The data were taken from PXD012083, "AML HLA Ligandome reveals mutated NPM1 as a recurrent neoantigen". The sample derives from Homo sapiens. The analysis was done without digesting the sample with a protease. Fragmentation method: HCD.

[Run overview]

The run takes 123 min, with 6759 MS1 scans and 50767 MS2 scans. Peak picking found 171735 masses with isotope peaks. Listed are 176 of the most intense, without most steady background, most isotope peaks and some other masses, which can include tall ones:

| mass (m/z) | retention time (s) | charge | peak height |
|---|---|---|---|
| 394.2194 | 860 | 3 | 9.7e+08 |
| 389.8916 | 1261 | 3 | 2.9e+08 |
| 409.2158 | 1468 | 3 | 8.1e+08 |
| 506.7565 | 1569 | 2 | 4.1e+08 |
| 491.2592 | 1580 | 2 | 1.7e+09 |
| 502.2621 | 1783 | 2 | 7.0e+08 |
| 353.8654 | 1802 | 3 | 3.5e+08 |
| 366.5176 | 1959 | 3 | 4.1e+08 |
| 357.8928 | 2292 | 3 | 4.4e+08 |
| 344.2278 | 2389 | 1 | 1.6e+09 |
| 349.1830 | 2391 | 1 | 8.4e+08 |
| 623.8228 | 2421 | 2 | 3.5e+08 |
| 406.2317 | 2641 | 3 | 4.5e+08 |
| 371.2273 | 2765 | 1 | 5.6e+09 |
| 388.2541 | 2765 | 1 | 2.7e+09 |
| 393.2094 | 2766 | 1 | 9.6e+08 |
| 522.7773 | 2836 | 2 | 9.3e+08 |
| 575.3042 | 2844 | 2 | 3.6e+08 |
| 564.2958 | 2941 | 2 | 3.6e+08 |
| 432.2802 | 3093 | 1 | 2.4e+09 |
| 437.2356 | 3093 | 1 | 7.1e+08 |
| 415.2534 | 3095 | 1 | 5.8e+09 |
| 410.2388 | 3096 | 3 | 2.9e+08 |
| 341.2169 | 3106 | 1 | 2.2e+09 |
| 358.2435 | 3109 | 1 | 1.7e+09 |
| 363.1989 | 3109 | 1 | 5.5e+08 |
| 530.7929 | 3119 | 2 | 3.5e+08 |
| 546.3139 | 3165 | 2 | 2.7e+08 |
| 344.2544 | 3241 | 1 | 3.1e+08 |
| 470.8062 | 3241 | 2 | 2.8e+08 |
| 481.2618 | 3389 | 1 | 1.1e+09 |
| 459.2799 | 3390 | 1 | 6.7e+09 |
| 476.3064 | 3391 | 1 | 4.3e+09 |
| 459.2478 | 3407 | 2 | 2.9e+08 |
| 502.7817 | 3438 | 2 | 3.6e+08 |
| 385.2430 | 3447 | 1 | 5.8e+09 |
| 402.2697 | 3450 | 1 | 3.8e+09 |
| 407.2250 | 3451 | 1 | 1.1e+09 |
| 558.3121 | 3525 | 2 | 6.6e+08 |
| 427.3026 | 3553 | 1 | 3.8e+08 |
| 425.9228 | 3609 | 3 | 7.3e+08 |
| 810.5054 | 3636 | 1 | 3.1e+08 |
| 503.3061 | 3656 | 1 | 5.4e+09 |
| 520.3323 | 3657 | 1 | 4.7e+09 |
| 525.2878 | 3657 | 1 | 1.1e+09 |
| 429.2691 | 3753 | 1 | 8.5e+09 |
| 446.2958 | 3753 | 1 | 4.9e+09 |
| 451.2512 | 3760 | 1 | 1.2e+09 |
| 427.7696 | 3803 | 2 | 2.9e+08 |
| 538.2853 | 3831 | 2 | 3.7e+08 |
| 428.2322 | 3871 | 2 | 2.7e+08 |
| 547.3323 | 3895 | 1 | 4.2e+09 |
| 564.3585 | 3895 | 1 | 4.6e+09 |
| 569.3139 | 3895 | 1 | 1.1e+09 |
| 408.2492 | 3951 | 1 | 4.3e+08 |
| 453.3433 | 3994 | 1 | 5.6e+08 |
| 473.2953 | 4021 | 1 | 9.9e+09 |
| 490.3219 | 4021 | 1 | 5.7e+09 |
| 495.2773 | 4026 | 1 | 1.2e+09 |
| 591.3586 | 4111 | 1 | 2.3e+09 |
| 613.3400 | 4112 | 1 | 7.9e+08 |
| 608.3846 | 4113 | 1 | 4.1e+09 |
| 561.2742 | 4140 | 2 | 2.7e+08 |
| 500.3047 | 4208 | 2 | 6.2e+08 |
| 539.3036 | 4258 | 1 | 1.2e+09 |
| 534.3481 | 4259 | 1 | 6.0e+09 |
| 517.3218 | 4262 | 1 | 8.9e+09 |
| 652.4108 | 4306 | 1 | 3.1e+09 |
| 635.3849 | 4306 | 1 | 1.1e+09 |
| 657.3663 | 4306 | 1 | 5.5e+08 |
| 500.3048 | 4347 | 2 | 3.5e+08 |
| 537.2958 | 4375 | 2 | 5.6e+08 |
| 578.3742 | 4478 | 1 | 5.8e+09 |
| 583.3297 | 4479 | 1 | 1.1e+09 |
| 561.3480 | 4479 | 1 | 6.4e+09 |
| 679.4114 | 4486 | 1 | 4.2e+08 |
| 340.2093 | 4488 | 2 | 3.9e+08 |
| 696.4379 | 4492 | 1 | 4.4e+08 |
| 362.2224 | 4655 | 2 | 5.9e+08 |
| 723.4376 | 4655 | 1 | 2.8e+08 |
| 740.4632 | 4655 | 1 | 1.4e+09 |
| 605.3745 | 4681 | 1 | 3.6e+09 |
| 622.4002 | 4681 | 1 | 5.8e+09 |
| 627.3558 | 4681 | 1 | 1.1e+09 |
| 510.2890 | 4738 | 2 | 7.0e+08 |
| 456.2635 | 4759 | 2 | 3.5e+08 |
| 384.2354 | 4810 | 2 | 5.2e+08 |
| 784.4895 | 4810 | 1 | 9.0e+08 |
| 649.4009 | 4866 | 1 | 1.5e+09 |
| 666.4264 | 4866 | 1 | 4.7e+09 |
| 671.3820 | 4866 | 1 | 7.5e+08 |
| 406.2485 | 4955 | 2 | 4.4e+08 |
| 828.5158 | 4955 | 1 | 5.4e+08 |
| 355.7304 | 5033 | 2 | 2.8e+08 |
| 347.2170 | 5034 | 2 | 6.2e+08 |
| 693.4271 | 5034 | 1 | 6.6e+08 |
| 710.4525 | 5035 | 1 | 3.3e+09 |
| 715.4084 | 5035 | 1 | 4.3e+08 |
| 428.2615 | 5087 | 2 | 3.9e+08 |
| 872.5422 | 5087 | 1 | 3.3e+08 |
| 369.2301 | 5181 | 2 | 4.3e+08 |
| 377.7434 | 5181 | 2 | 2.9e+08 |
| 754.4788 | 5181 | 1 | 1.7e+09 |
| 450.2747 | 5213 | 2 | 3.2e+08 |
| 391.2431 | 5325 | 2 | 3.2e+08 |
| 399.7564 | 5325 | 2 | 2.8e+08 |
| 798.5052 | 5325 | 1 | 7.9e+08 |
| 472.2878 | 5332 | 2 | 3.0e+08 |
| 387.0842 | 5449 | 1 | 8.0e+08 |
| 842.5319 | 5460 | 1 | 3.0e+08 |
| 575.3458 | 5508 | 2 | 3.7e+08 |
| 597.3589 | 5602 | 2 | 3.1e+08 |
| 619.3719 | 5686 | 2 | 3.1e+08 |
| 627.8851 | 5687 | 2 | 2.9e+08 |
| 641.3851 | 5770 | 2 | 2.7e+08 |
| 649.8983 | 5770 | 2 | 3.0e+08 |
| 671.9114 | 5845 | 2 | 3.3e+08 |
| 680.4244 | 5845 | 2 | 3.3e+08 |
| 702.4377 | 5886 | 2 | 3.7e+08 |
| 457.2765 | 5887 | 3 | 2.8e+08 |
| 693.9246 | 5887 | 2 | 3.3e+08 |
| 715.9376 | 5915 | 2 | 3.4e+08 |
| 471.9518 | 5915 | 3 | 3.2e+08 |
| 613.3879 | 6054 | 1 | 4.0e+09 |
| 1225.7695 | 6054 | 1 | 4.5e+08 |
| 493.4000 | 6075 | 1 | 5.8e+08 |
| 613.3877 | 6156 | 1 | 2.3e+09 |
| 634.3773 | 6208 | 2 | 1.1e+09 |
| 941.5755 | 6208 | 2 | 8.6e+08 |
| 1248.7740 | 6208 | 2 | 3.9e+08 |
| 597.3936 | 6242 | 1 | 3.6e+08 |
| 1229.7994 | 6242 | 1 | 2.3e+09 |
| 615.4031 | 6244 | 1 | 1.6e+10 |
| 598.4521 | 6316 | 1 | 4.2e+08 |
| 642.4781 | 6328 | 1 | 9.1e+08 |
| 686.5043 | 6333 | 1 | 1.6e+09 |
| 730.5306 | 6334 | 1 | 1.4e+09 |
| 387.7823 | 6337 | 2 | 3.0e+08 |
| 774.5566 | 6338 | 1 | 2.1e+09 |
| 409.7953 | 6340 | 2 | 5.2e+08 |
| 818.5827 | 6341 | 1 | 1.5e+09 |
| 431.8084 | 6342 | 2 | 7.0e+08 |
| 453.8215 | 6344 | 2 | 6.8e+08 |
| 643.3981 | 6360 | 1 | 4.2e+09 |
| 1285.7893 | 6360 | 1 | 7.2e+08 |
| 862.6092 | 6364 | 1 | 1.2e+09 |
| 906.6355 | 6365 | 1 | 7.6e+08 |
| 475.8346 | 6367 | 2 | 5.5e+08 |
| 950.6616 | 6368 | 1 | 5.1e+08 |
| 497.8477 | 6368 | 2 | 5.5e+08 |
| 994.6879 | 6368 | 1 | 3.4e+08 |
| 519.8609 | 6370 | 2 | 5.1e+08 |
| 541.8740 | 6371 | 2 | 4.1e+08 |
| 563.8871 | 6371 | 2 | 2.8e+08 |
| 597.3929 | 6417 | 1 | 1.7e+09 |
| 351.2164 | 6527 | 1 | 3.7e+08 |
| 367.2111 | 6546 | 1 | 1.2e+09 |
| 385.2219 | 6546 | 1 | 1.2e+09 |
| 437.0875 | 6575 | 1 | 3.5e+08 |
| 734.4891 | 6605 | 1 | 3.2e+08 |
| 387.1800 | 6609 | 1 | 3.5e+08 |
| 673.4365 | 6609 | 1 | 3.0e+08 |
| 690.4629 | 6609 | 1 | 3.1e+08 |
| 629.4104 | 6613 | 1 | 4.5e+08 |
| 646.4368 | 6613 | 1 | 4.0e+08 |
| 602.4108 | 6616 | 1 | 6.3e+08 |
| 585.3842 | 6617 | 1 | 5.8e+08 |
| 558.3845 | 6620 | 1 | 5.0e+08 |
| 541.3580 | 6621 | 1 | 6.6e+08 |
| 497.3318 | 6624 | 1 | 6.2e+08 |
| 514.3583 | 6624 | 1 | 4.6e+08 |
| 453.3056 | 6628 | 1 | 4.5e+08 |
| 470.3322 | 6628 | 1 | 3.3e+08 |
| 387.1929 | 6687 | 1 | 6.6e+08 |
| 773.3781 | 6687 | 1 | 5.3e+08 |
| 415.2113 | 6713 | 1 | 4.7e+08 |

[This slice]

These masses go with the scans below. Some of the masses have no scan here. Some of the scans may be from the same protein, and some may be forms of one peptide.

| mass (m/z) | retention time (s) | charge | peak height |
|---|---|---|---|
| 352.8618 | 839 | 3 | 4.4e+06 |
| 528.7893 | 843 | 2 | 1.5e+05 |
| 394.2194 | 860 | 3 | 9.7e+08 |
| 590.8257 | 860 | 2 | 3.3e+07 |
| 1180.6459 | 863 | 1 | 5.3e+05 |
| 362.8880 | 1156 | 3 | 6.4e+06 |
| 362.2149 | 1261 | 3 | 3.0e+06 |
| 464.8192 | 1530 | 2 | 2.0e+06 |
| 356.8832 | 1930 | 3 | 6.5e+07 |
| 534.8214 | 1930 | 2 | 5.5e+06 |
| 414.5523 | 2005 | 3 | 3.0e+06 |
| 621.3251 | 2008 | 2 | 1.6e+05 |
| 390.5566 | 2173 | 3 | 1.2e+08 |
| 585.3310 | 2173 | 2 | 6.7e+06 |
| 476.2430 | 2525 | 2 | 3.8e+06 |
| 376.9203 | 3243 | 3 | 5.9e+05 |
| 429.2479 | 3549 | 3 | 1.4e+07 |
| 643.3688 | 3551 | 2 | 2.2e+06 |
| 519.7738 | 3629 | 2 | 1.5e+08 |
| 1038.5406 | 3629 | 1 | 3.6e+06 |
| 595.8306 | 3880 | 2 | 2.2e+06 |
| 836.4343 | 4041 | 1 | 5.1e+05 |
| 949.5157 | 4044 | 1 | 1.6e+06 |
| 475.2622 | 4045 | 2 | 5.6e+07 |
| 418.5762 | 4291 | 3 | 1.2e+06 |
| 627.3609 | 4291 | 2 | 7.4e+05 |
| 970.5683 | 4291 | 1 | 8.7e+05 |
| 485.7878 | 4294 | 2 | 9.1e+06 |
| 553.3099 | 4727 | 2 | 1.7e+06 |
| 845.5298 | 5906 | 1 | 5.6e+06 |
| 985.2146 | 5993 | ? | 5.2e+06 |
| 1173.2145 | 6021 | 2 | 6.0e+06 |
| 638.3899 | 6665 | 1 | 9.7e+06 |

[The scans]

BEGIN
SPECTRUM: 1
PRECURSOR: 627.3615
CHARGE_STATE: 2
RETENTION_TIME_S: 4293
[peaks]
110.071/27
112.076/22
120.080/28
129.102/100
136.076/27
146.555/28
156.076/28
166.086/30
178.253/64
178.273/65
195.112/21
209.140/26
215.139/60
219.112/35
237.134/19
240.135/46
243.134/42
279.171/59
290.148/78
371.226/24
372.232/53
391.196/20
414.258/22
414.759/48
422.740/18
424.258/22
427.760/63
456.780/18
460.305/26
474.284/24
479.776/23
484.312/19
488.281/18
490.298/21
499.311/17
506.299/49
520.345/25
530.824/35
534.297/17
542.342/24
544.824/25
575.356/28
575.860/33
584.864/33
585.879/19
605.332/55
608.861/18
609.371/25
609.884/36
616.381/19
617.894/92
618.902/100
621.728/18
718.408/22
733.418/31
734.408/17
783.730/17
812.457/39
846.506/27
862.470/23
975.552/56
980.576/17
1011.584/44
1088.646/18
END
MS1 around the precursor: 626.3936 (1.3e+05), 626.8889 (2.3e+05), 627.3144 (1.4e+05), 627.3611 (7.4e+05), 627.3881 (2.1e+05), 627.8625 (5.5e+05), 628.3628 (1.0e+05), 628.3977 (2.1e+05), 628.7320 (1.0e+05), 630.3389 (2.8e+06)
Marked peaks: {"immonium F": 120.080, "immonium Y": 136.076, "y(1)": 166.086, "a(2)": 215.139, "b(2)": 243.134, "y(2)": 279.171, "b(3)": 371.226, "b(4)-H2O": 424.258, "internal EKIL": 484.312, "b(8)^2": 488.281, "y(8)^2": 506.299, "y(4)": 520.345, "internal YEKI": 534.297, "b(9)^2": 544.824, "b(5)": 605.332, "y(6)": 812.457, "b(7)": 862.470, "b(8)": 975.552, "y(8)": 1011.584, "b(9)": 1088.646}
Ranked matches:
#1 IEKAYEKILF: firm, 99%
Source protein: 26S proteasome non-ATPase regulatory subunit 8 (PSMD8, P48556)

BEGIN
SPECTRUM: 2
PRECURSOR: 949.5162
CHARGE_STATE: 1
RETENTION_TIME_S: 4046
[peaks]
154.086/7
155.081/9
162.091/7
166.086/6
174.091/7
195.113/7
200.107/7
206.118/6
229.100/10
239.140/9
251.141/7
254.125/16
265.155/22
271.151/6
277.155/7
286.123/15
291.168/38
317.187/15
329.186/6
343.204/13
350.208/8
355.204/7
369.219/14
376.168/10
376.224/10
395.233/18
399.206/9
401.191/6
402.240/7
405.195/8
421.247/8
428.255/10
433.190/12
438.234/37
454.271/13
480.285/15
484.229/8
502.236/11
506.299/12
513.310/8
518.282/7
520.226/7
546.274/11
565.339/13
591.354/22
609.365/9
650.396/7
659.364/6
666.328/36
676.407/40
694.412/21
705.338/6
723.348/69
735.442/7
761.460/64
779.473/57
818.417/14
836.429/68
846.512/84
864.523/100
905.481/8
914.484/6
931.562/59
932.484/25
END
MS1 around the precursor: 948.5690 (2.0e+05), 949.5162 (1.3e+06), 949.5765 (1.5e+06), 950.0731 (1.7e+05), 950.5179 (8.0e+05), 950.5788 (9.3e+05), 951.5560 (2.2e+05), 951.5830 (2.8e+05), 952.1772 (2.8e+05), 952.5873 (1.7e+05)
Marked peaks: {"internal GPM": 286.123, "y(3)": 291.168, "internal PMF": 376.168, "internal LGPM": 399.206, "internal GPMF": 433.190, "y(4)": 438.234, "internal PMFSG": 520.226, "b(6)": 659.364, "y(6)": 666.328, "y(7)-H2O": 705.338, "y(7)": 723.348, "y(8)-H2O": 818.417, "y(8)": 836.429, "p-NH3": 932.484}
Ranked matches:
#1 ILGPMFSGK: firm, 99%
Source protein: Thymidine kinase, cytosolic (TK1, P04183)

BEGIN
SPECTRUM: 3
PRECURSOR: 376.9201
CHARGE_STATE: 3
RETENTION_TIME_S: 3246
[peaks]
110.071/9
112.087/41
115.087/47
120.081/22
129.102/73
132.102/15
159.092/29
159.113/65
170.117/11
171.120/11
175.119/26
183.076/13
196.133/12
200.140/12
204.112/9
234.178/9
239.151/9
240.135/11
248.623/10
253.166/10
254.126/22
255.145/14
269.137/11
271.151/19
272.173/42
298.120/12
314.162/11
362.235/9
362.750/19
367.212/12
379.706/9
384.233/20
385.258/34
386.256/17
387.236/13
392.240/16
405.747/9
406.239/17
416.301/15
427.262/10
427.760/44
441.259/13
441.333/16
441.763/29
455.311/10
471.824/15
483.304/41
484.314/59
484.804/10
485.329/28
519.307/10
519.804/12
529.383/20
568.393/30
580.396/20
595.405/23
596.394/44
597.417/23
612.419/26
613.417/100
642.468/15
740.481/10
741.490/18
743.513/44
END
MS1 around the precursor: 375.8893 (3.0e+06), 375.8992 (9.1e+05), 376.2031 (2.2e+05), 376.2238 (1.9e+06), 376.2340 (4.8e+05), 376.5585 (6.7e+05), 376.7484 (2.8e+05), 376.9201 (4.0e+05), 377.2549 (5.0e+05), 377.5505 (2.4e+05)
Marked peaks: {"immonium R-NH3": 112.087, "y(1)": 132.102, "a(2)": 159.113, "y(3)-NH3^2": 200.140, "b(3)-H2O": 240.135, "y(3)": 416.301, "y(8)^2": 471.824, "y(4)": 529.383, "y(5)": 642.468, "y(6)": 743.513}
Ranked matches:
#1 SVAKTILKRL: good, 90%
Source protein: MOB kinase activator 1A (MOB1A, Q9H8S9) (or a close relative)

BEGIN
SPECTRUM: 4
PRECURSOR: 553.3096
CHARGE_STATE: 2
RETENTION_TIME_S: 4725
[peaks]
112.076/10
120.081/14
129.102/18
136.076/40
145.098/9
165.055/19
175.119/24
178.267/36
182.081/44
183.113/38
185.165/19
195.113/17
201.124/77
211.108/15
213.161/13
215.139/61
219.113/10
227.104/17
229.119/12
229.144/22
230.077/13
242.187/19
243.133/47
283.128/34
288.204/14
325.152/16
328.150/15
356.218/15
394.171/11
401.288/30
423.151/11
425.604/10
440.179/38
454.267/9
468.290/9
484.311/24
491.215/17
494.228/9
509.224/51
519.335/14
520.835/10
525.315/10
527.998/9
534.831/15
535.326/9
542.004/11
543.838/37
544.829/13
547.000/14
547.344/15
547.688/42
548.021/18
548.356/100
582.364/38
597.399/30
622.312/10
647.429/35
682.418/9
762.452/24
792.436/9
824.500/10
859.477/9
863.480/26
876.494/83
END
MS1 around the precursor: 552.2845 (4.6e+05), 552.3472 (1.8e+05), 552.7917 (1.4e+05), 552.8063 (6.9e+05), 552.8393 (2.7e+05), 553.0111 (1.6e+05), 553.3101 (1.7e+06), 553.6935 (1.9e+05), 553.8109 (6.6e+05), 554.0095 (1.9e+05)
Marked peaks: {"immonium Y": 136.076, "y(1)": 182.081, "a(2)": 215.139, "b(2)": 243.133, "y(2)": 283.128, "internal PET": 328.150, "b(3)": 356.218, "b(8)-NH3^2": 454.267, "b(4)": 484.311, "y(4)-H2O": 491.215, "y(4)": 509.224, "b(5)": 597.399, "y(5)": 622.312, "y(7)": 863.480}
Ranked matches:
#1 LEIKIPETY: firm, 99%
Source protein: Ubiquitin-conjugating enzyme E2 K (UBE2K, P61086)

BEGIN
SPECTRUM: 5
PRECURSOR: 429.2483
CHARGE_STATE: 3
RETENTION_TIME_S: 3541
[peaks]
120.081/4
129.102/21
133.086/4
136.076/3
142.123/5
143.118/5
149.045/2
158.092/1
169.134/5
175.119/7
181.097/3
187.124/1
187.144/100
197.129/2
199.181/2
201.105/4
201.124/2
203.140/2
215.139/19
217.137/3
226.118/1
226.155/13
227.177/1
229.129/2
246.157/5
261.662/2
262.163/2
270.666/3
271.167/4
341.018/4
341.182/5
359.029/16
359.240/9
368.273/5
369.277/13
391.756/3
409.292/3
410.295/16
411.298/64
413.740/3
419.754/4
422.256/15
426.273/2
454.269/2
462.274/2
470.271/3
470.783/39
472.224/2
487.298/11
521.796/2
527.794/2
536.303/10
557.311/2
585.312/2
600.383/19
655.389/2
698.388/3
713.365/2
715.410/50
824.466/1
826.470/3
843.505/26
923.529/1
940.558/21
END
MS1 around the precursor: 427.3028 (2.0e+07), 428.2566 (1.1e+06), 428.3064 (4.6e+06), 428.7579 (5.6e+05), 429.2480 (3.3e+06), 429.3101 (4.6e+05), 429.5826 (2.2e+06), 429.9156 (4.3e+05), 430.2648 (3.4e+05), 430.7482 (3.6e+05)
Marked peaks: {"y(1)-NH3": 158.092, "y(1)": 175.119, "a(2)": 187.144, "b(2)-H2O": 197.129, "b(2)": 215.139, "internal PK": 226.155, "y(2)-NH3": 229.129, "y(2)": 246.157, "internal PKD": 341.182, "y(3)": 359.240, "y(7)-NH3^2": 413.740, "y(7)^2": 422.256, "internal IQLA": 426.273, "internal PKDI": 454.269, "y(8)-NH3^2": 462.274, "y(4)-NH3": 470.271, "y(8)^2": 470.783, "internal MPKD": 472.224, "y(4)": 487.298, "y(9)-NH3^2": 527.794, "y(9)^2": 536.303, "y(5)": 600.383, "y(6)-NH3": 698.388, "y(6)": 715.410, "y(7)": 843.505, "y(8)-NH3": 923.529, "y(8)": 940.558}
Ranked matches:
#1 TIMPKDIQLAR: firm, 99%
Source protein: Histone H3.1 (H3C1, P68431) (or a close relative)

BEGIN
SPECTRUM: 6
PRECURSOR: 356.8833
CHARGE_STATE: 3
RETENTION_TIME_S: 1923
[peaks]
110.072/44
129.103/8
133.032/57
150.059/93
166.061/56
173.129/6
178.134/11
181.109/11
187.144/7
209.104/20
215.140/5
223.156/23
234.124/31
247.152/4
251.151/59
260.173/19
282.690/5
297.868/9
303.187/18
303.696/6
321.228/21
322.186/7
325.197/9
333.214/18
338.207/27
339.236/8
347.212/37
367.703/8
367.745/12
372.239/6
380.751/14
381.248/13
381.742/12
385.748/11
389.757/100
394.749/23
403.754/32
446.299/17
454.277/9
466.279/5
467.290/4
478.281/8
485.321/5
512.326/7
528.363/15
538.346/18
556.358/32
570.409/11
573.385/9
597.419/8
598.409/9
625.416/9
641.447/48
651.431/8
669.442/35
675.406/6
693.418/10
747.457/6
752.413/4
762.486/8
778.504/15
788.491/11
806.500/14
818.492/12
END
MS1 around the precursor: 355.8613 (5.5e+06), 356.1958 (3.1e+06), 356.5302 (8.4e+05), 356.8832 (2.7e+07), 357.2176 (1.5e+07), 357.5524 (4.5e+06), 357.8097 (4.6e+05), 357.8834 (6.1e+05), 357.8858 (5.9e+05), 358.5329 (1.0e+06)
Marked peaks: {"immonium H": 110.072, "y(1)": 150.059, "a(2)": 223.156, "b(2)": 251.151, "b(5)^2": 303.696, "b(3)": 322.186, "b(7)-H2O^2": 394.749, "b(7)^2": 403.754, "y(8)^2": 478.281, "internal KRVT": 485.321, "y(6)": 747.457, "a(7)": 778.504, "b(7)-H2O": 788.491, "b(7)": 806.500, "y(7)": 818.492}
Ranked matches:
#1 IHAKRVTIM: firm, 99%
Source protein: Histone H3.1 (H3C1, P68431) (or a close relative)

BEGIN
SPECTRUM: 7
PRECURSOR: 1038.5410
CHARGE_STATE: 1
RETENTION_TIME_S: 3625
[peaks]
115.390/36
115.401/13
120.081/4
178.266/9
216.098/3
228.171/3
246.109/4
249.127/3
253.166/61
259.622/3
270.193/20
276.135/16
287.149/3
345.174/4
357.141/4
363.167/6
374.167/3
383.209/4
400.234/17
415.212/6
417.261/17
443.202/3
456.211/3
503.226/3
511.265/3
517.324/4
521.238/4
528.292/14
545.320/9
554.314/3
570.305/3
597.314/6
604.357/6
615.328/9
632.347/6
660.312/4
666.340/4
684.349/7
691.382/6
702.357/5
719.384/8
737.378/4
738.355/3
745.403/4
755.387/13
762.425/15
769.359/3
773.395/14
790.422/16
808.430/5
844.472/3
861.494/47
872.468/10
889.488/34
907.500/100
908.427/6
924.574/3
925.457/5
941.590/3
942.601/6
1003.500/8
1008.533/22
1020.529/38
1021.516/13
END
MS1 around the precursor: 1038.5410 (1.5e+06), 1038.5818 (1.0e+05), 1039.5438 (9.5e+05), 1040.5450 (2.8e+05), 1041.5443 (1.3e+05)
Marked peaks: {"immonium F": 120.081, "internal SSA": 246.109, "y(2)": 249.127, "b(2)": 270.193, "internal SSAV": 345.174, "internal FQS": 363.167, "internal QSSA": 374.167, "b(3)": 417.261, "a(4)": 517.324, "b(4)-NH3": 528.292, "b(4)": 545.320, "a(5)": 604.357, "b(5)-NH3": 615.328, "b(5)": 632.347, "b(6)-NH3": 702.357, "b(6)": 719.384, "a(7)": 762.425, "y(7)": 769.359, "b(7)-NH3": 773.395, "b(7)": 790.422, "a(8)": 861.494, "b(8)-NH3": 872.468, "b(8)": 889.488, "y(8)-NH3": 908.427, "y(8)": 925.457, "p-H2O": 1020.529, "p-NH3": 1021.516}
Ranked matches:
#1 LRFQSSAVM: firm, 99%
Source protein: Histone H3.1 (H3C1, P68431) (or a close relative)

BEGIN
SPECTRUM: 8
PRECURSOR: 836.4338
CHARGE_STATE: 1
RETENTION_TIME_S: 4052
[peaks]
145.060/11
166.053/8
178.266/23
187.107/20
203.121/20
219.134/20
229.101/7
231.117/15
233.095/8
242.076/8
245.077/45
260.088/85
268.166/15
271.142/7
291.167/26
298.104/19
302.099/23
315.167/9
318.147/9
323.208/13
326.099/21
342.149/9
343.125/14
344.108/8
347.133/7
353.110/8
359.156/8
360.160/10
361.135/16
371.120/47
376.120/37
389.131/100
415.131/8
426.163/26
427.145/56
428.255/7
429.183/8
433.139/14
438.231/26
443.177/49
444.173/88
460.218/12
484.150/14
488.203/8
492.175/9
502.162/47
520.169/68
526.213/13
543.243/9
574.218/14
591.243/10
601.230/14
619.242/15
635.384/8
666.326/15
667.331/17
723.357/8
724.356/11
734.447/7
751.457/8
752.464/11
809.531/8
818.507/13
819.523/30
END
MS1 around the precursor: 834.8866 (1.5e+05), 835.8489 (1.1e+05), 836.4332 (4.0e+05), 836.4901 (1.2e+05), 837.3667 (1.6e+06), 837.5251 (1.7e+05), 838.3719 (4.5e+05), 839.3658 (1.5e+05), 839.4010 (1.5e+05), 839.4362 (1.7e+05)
Relative to scan 2, this peptide measures about 113.08 Da lighter. The peaks in common include that scan's y(3), y(4), y(6) and y(7).
Marked peaks: {"b(3)": 268.166, "y(3)": 291.167, "y(4)": 438.231, "y(6)": 666.326, "y(7)": 723.357}
Ranked matches:
#1 LGPMFSGK: good, 90%
Source protein: Thymidine kinase, cytosolic (TK1, P04183)

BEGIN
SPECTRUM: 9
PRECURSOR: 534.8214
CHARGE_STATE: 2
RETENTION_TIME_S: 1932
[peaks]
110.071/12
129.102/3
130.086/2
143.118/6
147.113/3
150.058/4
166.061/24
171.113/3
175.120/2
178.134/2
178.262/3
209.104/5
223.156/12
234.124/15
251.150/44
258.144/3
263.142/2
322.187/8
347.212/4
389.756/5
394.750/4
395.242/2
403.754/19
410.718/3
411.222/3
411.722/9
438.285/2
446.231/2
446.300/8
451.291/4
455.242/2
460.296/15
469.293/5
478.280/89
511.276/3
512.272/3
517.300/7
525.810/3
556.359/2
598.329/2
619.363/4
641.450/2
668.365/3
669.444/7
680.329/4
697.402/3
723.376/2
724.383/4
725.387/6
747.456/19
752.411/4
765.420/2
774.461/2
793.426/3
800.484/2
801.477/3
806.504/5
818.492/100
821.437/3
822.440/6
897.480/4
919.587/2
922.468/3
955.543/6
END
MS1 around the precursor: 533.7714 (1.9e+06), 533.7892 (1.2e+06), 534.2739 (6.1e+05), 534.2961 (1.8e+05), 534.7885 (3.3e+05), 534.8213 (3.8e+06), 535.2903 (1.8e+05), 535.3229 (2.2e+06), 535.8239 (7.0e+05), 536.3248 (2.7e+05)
Same neutral mass as scan 6, at another charge and at about the same time. The peaks in common include scan 6's b(2), b(3), b(7), b(7)^2, y(1), y(6), y(7) and y(8)^2.
Marked peaks: {"immonium H": 110.071, "y(1)": 150.058, "internal HA": 209.104, "a(2)": 223.156, "b(2)": 251.150, "y(2)": 263.142, "b(3)": 322.187, "b(7)-H2O^2": 394.750, "b(7)-NH3^2": 395.242, "b(7)^2": 403.754, "b(8)-H2O^2": 451.291, "b(8)^2": 460.296, "y(8)^2": 478.280, "p-H2O^2": 525.810, "y(5)": 619.363, "y(6)": 747.456, "y(7)-H2O": 800.484, "b(7)": 806.504, "y(7)": 818.492, "b(8)": 919.587, "y(8)": 955.543}
Ranked matches:
#1 IHAKRVTIM: firm, 99%
Source protein: Histone H3.1 (H3C1, P68431) (or a close relative)

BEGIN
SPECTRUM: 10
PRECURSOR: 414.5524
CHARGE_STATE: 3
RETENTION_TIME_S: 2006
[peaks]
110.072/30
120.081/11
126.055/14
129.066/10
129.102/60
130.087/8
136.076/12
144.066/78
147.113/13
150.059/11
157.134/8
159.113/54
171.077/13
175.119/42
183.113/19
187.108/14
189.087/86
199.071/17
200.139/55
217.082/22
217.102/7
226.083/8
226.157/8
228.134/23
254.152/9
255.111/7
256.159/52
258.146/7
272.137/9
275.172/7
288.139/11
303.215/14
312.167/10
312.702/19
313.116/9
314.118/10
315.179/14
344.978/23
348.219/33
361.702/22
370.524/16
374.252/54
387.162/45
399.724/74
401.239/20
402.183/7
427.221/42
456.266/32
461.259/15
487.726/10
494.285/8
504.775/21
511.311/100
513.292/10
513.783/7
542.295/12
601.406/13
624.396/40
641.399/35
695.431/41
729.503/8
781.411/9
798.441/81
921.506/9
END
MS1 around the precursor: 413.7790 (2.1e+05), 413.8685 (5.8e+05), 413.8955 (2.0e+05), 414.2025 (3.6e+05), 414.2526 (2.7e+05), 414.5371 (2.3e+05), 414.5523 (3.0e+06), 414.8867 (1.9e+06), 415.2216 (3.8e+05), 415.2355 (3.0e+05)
Marked peaks: {"immonium H": 110.072, "y(1)": 175.119, "a(2)": 189.087, "b(2)-H2O": 199.071, "internal AK": 200.139, "b(2)": 217.082, "internal LC": 217.102, "internal NL": 228.134, "y(4)^2": 256.159, "internal LCA": 288.139, "y(2)": 303.215, "y(5)^2": 312.702, "b(3)-H2O": 313.116, "y(6)^2": 348.219, "y(3)": 374.252, "y(7)^2": 399.724, "internal NLCA": 402.183, "y(8)^2": 456.266, "y(4)-NH3": 494.285, "y(9)-NH3^2": 504.775, "y(4)": 511.311, "y(9)^2": 513.292, "y(5)": 624.396, "y(6)": 695.431, "y(7)-NH3": 781.411, "y(7)": 798.441}
Ranked matches:
#1 DTNLCAIHAKR: firm, 99%
Source protein: Histone H3.1 (H3C1, P68431) (or a close relative)

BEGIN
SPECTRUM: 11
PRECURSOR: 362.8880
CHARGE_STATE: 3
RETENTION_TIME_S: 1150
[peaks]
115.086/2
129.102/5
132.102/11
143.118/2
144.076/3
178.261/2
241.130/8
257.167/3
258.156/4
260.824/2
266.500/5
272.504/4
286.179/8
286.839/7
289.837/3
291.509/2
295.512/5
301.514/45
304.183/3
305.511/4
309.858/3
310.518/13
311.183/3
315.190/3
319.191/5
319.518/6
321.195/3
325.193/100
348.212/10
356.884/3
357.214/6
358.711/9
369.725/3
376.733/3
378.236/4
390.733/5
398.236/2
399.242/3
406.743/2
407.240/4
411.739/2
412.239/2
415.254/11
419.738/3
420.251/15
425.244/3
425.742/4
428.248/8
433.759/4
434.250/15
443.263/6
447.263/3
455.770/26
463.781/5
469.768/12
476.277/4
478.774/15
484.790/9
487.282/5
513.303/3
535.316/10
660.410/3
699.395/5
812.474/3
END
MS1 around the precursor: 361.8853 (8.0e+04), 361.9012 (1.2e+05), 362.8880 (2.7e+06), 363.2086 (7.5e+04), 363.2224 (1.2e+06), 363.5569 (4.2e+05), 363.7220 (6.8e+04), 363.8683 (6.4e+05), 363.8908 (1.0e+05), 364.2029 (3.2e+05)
Marked peaks: {"y(1)": 132.102, "b(2)-NH3": 241.130, "b(2)": 258.156, "b(5)^2": 321.195, "p-H2O^3": 356.884, "p-NH3^3": 357.214, "y(6)^2": 358.711, "b(6)-NH3^2": 390.733, "b(6)^2": 399.242, "y(7)-NH3^2": 406.743, "y(7)^2": 415.254, "b(7)-H2O^2": 433.759, "b(7)-NH3^2": 434.250, "b(8)-NH3^2": 469.768, "y(8)-NH3^2": 484.790, "y(6)-NH3": 699.395, "y(7)-NH3": 812.474}
Ranked matches:
#1 TRLNRRSAL: firm, 99%
Source protein: WD repeat domain phosphoinositide-interacting protein 4 (WDR45, Q9Y484)

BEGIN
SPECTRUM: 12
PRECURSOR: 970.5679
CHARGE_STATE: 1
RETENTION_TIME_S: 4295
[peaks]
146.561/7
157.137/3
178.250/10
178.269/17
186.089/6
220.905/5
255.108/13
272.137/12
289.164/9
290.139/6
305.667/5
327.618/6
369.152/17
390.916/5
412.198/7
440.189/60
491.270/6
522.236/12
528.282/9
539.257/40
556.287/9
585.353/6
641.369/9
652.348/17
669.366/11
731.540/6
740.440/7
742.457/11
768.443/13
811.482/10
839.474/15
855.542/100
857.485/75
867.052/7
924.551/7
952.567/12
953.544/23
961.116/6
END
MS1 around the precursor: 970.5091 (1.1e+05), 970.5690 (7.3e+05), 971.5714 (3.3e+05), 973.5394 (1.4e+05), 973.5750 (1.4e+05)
Marked peaks: {"internal NA": 186.089, "b(2)": 272.137, "b(4)-NH3": 440.189, "b(5)-NH3": 539.257, "b(5)": 556.287, "b(6)-NH3": 652.348, "b(6)": 669.366, "a(7)": 740.440, "b(7)": 768.443, "a(8)": 811.482, "b(8)": 839.474, "y(8)": 855.542, "p-H2O": 952.567, "p-NH3": 953.544}
Ranked matches:
#1 DRNAVIVAL: firm, 99%
Source protein: Ubiquitin-conjugating enzyme E2 K (UBE2K, P61086)

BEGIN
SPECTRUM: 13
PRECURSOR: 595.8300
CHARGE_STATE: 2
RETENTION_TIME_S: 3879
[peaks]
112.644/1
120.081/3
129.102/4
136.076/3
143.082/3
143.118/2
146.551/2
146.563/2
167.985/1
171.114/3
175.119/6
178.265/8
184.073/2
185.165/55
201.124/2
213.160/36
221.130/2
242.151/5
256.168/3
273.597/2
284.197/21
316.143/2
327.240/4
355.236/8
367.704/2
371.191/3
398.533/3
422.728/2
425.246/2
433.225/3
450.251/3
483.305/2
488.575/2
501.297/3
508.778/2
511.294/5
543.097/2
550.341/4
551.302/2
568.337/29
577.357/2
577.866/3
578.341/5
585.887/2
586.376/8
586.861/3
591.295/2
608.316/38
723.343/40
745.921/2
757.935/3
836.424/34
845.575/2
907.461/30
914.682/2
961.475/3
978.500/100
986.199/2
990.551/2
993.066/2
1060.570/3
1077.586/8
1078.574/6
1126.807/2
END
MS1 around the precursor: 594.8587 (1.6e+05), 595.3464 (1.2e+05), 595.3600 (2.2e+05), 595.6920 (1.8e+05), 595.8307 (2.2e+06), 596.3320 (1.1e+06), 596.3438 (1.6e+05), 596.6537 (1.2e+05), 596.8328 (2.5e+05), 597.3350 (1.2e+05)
Marked peaks: {"immonium F": 120.081, "internal AA": 143.082, "internal VA-CO": 143.118, "internal VA": 171.114, "y(1)": 175.119, "a(2)": 185.165, "b(2)": 213.160, "internal VAA": 242.151, "internal AAL": 256.168, "b(3)": 284.197, "a(4)": 327.240, "b(4)": 355.236, "internal AALD": 371.191, "y(3)-NH3": 433.225, "y(3)": 450.251, "y(4)": 551.302, "y(5)-NH3": 591.295, "y(5)": 608.316, "y(6)": 723.343, "y(7)": 836.424, "y(8)": 907.461, "y(9)-NH3": 961.475, "y(9)": 978.500, "y(10)": 1077.586}
Ranked matches:
#1 IVAALDGTFQR: firm, 99%
Source protein: Thymidine kinase, cytosolic (TK1, P04183)

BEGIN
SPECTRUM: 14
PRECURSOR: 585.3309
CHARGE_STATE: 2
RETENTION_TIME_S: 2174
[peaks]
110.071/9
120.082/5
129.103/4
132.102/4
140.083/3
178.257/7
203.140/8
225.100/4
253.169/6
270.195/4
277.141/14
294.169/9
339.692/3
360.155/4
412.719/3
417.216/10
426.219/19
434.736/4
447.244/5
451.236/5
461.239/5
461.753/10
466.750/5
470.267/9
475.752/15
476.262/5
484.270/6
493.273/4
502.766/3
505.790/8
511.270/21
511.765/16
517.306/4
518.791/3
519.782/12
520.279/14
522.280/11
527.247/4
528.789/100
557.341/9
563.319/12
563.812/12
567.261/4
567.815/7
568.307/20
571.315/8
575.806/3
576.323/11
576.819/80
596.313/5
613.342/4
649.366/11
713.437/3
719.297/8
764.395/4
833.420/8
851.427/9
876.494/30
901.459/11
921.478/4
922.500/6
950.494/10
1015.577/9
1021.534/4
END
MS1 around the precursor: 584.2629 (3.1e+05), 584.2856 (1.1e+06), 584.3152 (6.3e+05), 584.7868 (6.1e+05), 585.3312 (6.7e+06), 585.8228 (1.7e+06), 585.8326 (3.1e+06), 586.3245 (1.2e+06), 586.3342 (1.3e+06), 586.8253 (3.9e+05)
Marked peaks: {"immonium H": 110.071, "y(1)": 132.102, "y(2)": 203.140, "b(2)-NH3": 277.141, "b(2)": 294.169, "b(7)-NH3^2": 426.219, "b(7)^2": 434.736, "b(8)-NH3^2": 475.752, "b(8)^2": 484.270, "b(9)-NH3^2": 511.270, "b(9)^2": 519.782, "b(9)^2 13C": 520.279, "y(6)": 557.341, "p-H2O^2": 576.323, "p-NH3^2": 576.819, "b(4)-NH3": 596.313, "b(4)": 613.342, "y(7)": 713.437, "b(7)-NH3": 851.427, "y(8)": 876.494, "b(8)-NH3": 950.494, "y(9)-NH3": 1015.577, "b(9)-NH3": 1021.534}
Ranked matches:
#1 HRYRPGTVAL: firm, 99%
Source protein: Histone H3.1 (H3C1, P68431) (or a close relative)

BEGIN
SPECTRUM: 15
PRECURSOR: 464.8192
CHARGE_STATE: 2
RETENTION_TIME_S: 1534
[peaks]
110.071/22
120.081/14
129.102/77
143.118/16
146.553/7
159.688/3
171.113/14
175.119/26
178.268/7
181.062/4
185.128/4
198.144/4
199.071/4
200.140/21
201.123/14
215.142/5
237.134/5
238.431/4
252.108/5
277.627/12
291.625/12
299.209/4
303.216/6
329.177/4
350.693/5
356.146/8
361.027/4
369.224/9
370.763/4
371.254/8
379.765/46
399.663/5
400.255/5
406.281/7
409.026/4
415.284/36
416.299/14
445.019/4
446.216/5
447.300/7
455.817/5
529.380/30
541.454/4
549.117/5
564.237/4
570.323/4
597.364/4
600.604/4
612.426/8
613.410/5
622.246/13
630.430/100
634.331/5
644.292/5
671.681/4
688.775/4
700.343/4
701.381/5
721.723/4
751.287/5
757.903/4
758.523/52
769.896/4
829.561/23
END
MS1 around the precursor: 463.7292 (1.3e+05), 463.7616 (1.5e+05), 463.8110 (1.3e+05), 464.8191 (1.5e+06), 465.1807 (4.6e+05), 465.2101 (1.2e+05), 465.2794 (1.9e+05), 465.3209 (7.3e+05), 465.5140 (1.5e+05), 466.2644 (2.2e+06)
Marked peaks: {"a(2)": 143.118, "b(2)": 171.113, "y(1)": 175.119, "internal AK": 200.140, "b(3)": 299.209, "y(2)": 303.216, "y(6)-H2O^2": 370.763, "y(6)-NH3^2": 371.254, "y(6)^2": 379.765, "b(4)": 400.255, "y(7)-H2O^2": 406.281, "y(7)^2": 415.284, "y(3)": 416.299, "p-H2O^2": 455.817, "y(4)": 529.380, "y(5)-H2O": 612.426, "y(5)-NH3": 613.410, "y(5)": 630.430, "y(6)": 758.523, "y(7)": 829.561}
Ranked matches:
#1 VAKTILKR: firm, 99%
Source protein: MOB kinase activator 1A (MOB1A, Q9H8S9) (or a close relative)

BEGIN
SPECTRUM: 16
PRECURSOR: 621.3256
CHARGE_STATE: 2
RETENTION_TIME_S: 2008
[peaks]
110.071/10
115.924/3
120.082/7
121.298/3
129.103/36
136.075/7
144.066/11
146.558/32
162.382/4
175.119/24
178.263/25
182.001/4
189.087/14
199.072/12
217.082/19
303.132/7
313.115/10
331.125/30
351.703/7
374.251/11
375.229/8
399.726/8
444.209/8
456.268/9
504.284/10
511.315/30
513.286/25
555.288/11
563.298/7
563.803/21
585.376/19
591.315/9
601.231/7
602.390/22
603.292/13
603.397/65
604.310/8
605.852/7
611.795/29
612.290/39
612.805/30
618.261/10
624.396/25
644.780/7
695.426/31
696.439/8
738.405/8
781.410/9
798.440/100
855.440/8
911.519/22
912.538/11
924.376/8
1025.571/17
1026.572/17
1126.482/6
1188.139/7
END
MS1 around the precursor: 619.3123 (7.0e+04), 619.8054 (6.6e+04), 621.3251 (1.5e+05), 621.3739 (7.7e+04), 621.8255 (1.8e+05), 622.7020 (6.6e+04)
The same neutral mass as scan 10, at another charge and at about the same time. Shared peaks include that scan's y(3), y(4), y(5), y(6), y(7), y(7)^2, y(8)^2 and y(9)^2.
Marked peaks: {"immonium H": 110.071, "y(1)": 175.119, "a(2)": 189.087, "b(2)-H2O": 199.072, "b(2)": 217.082, "a(3)": 303.132, "b(3)-H2O": 313.115, "b(3)": 331.125, "y(3)": 374.251, "y(7)^2": 399.726, "b(4)": 444.209, "y(8)^2": 456.268, "y(4)": 511.315, "y(9)^2": 513.286, "y(10)-NH3^2": 555.288, "y(10)^2": 563.803, "b(6)-NH3": 601.231, "p-NH3^2": 612.805, "b(6)": 618.261, "y(5)": 624.396, "y(6)": 695.426, "y(7)-NH3": 781.410, "y(7)": 798.440, "y(8)": 911.519, "y(9)": 1025.571, "y(9) 13C": 1026.572}
Ranked matches:
#1 DTNLCAIHAKR: firm, 99%
Source protein: Histone H3.1 (H3C1, P68431) (or a close relative)

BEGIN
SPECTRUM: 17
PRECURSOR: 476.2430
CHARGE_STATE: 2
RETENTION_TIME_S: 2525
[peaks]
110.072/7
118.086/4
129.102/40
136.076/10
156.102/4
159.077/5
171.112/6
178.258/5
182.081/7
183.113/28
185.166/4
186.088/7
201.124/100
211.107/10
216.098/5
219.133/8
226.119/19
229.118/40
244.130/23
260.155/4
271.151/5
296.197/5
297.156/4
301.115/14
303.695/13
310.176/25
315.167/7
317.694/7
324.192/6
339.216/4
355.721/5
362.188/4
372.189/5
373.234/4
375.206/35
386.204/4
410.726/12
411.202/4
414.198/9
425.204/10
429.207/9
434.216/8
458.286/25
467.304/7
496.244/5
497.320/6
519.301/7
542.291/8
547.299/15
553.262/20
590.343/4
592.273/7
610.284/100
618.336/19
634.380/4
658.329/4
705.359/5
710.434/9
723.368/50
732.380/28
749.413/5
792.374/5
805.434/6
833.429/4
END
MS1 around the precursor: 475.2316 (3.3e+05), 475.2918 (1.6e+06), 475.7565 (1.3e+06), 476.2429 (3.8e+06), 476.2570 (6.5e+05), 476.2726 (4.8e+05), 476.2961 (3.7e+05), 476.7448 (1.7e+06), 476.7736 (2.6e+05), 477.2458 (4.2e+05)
Marked peaks: {"immonium Y": 136.076, "internal IG": 171.112, "y(1)": 182.081, "internal GGA": 186.088, "a(2)": 201.124, "b(2)-H2O": 211.107, "b(2)": 229.118, "internal DK": 244.130, "internal GGAD": 301.115, "y(2)": 310.176, "internal ADK": 315.167, "b(3)-H2O": 324.192, "y(7)^2": 362.188, "internal GADK": 372.189, "y(3)": 425.204, "y(4)": 496.244, "y(5)": 553.262, "y(6)-H2O": 592.273, "y(6)": 610.284, "y(7)-H2O": 705.359, "y(7)": 723.368}
Ranked matches:
#1 EVIGGADKY: firm, 99%
Source protein: Thymidine kinase, cytosolic (TK1, P04183)

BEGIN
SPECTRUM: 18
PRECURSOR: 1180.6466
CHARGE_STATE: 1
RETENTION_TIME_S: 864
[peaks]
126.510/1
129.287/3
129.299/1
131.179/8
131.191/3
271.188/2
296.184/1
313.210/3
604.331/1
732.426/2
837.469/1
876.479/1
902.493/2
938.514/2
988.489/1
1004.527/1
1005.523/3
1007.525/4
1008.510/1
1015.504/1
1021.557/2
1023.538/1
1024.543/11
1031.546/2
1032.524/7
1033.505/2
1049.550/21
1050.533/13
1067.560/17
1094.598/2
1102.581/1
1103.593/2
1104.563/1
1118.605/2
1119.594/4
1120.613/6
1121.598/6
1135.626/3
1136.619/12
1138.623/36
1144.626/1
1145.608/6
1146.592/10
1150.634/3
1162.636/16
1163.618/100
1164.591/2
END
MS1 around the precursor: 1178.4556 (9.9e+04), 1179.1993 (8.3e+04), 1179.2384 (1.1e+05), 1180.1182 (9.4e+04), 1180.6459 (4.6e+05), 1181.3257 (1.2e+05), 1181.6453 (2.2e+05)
Marked peaks: {"b(2)": 313.210, "b(4)": 604.331, "b(5)": 732.426, "b(7)-H2O": 902.493, "y(8)-NH3": 1007.525, "a(8)": 1021.557, "y(8)": 1024.543, "b(8)-H2O": 1031.546, "b(8)-NH3": 1032.524, "b(8)": 1049.550, "p-H2O": 1162.636, "p-NH3": 1163.618}
Ranked matches:
#1 RRYQKSTEL: firm, 99%
Source protein: Histone H3.1 (H3C1, P68431) (or a close relative)

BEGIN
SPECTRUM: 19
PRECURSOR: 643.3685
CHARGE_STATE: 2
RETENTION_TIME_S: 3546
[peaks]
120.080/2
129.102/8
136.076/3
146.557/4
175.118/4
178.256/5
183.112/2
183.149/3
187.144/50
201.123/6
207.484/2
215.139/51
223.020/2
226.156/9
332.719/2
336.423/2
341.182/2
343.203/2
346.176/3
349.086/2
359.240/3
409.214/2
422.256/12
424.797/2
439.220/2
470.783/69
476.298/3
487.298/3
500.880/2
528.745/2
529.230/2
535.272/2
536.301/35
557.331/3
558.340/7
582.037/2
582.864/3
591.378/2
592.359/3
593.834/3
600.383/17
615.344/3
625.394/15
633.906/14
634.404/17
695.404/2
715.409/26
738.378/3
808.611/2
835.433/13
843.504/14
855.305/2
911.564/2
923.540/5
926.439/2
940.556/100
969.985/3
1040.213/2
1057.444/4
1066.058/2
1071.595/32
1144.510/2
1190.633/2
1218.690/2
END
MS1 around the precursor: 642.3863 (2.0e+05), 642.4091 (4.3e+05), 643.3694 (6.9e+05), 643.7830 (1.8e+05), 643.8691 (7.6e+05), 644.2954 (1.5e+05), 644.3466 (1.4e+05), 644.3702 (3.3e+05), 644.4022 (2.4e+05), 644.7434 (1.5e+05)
The same neutral mass as scan 5, in a different charge state and at about the same time. Recurring here: scan 5's y(4), y(5), y(6), y(7), y(7)^2, y(8), y(8)^2 and y(9)^2.
Marked peaks: {"y(1)": 175.118, "a(2)": 187.144, "b(2)": 215.139, "internal PK": 226.156, "internal PKD": 341.182, "b(3)": 346.176, "y(3)": 359.240, "y(7)^2": 422.256, "y(8)^2": 470.783, "y(4)": 487.298, "y(9)^2": 536.301, "y(5)": 600.383, "internal PKDIQL": 695.404, "y(6)": 715.409, "y(7)": 843.504, "y(8)": 940.556, "y(9)": 1071.595}
Ranked matches:
#1 TIMPKDIQLAR: firm, 99%
Source protein: Histone H3.1 (H3C1, P68431) (or a close relative)

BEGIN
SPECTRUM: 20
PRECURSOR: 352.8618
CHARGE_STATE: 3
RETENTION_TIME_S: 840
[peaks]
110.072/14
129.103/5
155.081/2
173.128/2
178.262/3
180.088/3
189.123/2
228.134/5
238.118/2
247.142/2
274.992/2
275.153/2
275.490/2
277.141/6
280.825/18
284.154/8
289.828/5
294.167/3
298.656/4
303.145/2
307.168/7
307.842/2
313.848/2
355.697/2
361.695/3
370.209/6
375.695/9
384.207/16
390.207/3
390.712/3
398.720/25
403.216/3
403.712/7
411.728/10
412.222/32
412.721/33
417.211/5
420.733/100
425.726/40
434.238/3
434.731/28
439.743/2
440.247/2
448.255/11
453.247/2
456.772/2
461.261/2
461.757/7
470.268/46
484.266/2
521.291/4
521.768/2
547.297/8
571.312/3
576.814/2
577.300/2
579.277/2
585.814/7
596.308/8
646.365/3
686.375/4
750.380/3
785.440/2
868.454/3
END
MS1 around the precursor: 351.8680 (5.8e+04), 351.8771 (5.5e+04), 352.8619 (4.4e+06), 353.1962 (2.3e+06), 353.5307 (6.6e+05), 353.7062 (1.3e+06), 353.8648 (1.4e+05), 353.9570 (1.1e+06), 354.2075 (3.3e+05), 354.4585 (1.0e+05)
Against scan 14, this peptide measures about 113.08 Da lighter. Recurring here: scan 14's b(2), b(7)^2 and b(8)^2.
Marked peaks: {"immonium H": 110.072, "y(2)": 189.123, "b(2)-NH3": 277.141, "b(2)": 294.167, "b(4)-NH3^2": 298.656, "b(4)^2": 307.168, "b(5)^2": 355.697, "b(6)-NH3^2": 375.695, "b(6)^2": 384.207, "b(7)-H2O^2": 425.726, "b(7)^2": 434.731, "b(8)^2": 484.266, "b(4)-NH3": 596.308, "b(6)-NH3": 750.380, "b(7)": 868.454}
Ranked matches:
#1 HRYRPGTVA: firm, 99%
Source protein: Histone H3.1 (H3C1, P68431) (or a close relative)

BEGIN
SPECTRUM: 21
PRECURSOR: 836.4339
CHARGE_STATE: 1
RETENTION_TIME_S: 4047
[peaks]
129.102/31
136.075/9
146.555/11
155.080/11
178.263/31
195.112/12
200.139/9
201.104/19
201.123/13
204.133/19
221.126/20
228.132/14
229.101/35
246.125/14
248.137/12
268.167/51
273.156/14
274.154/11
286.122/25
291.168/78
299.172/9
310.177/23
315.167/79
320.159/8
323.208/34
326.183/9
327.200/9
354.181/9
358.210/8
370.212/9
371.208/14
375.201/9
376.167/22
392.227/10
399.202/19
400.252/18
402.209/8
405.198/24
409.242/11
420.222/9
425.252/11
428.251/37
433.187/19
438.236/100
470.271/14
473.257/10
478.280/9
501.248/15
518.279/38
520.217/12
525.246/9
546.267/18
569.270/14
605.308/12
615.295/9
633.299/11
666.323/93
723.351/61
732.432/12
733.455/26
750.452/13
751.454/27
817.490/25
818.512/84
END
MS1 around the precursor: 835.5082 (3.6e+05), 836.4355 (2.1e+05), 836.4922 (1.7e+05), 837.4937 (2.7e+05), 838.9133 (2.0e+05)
The same precursor as scan 8 and at about the same time. The peaks in common include that scan's b(3), y(3), y(4), y(6) and y(7).
Marked peaks: {"y(1)-H2O": 129.102, "y(2)": 204.133, "b(3)": 268.167, "y(3)-H2O": 273.156, "internal GPM": 286.122, "y(3)": 291.168, "a(4)": 371.208, "internal PMF": 376.167, "b(4)": 399.202, "y(4)-H2O": 420.222, "internal GPMF": 433.187, "y(4)": 438.236, "a(5)": 518.279, "internal PMFSG": 520.217, "b(5)": 546.267, "y(5)": 569.270, "a(6)": 605.308, "b(6)-H2O": 615.295, "b(6)": 633.299, "y(6)": 666.323, "y(7)": 723.351}
Ranked matches:
#1 LGPMFSGK: firm, 99%
Source protein: Thymidine kinase, cytosolic (TK1, P04183)

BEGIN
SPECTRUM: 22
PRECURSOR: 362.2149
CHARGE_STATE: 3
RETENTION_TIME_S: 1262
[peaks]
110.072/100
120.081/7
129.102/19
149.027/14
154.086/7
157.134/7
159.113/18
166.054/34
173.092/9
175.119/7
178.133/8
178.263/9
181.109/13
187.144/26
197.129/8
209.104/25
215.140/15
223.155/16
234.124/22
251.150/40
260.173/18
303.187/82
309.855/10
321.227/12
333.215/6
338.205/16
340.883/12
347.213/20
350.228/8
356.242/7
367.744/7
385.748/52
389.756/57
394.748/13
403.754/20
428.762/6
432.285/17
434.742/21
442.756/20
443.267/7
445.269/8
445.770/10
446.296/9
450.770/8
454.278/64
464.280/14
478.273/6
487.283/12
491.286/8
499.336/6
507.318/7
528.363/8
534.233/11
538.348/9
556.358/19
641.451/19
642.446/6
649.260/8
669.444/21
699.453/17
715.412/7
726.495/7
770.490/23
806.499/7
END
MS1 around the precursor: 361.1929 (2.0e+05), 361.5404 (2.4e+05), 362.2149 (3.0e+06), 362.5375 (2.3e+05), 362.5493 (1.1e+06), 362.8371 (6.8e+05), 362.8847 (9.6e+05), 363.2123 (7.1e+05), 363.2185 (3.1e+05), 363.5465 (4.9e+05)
Against scan 9, this peptide measures about 15.99 Da heavier. The peaks in common include scan 9's b(2), b(7) and b(7)^2. Moved by the same mass: scan 9's y(1) to 166.054.
Marked peaks: {"immonium H": 110.072, "y(1)": 166.054, "y(2)-CH4SO": 215.140, "a(2)": 223.155, "b(2)": 251.150, "p-CH4SO^3": 340.883, "internal AKR": 356.242, "b(7)-H2O^2": 394.748, "b(7)^2": 403.754, "y(6)-CH4SO": 699.453, "y(7)-CH4SO": 770.490, "b(7)": 806.499}
Ranked matches:
#1 IHAKRVTIM[+15.9949]: good, 90%
Source protein: Histone H3.1 (H3C1, P68431) (or a close relative)

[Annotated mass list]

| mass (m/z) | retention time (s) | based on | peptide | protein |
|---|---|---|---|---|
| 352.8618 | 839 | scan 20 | HRYRPGTVA | H3C1 (or a close relative) |
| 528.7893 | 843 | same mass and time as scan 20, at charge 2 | HRYRPGTVA | H3C1 (or a close relative) |
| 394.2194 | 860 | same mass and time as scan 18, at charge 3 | RRYQKSTEL | H3C1 (or a close relative) |
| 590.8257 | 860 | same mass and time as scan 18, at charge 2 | RRYQKSTEL | H3C1 (or a close relative) |
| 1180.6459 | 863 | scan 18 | RRYQKSTEL | H3C1 (or a close relative) |
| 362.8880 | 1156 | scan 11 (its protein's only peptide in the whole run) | TRLNRRSAL | WDR45 (rests on one peptide) |
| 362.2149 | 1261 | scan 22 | IHAKRVTIM[+15.9949] | H3C1 (or a close relative) |
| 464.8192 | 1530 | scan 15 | VAKTILKR | MOB1A (or a close relative) |
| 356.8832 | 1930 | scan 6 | IHAKRVTIM | H3C1 (or a close relative) |
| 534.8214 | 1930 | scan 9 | IHAKRVTIM | H3C1 (or a close relative) |
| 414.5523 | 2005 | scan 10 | DTNLCAIHAKR | H3C1 (or a close relative) |
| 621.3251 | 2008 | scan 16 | DTNLCAIHAKR | H3C1 (or a close relative) |
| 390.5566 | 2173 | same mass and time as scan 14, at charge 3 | HRYRPGTVAL | H3C1 (or a close relative) |
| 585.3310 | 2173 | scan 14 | HRYRPGTVAL | H3C1 (or a close relative) |
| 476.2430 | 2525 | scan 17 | EVIGGADKY | TK1 |
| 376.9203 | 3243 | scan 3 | SVAKTILKRL | MOB1A (or a close relative) |
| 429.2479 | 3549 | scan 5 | TIMPKDIQLAR | H3C1 (or a close relative) |
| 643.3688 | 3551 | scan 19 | TIMPKDIQLAR | H3C1 (or a close relative) |
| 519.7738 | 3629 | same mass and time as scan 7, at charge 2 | LRFQSSAVM | H3C1 (or a close relative) |
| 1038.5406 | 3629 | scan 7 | LRFQSSAVM | H3C1 (or a close relative) |
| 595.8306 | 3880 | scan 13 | IVAALDGTFQR | TK1 |
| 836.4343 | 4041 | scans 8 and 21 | LGPMFSGK | TK1 |
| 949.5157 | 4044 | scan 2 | ILGPMFSGK | TK1 |
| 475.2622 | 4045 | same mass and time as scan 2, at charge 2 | ILGPMFSGK | TK1 |
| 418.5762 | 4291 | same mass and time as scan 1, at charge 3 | IEKAYEKILF | PSMD8 |
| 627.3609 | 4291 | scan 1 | IEKAYEKILF | PSMD8 |
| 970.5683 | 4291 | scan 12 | DRNAVIVAL | UBE2K |
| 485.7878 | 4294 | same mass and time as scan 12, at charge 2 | DRNAVIVAL | UBE2K |
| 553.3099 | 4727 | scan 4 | LEIKIPETY | UBE2K |
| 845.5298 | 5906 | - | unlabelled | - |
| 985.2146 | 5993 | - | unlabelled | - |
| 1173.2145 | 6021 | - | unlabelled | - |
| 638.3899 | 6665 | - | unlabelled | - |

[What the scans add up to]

- Scans 2, 8, 13, 17 and 21: 4 peptides of Thymidine kinase, cytosolic (TK1, P04183). These scans cover residues 24-32, 120-130 and 173-181 of its 234 residues.
- Scans 3 and 15: 2 peptides of MOB kinase activator 1A (MOB1A, Q9H8S9). These scans cover residues 146-155 of its 216 residues. Each could also come from a close relative.
- Scans 4 and 12: 2 peptides of Ubiquitin-conjugating enzyme E2 K (UBE2K, P61086). These scans cover residues 58-66 and 175-183 of its 200 residues.
- Scans 5, 6, 7, 9, 10, 14, 16, 18, 19, 20 and 22: 7 peptides of Histone H3.1 (H3C1, P68431). These scans cover residues 40-49, 53-61, 83-91 and 107-129 of its 136 residues. Each could also come from a close relative.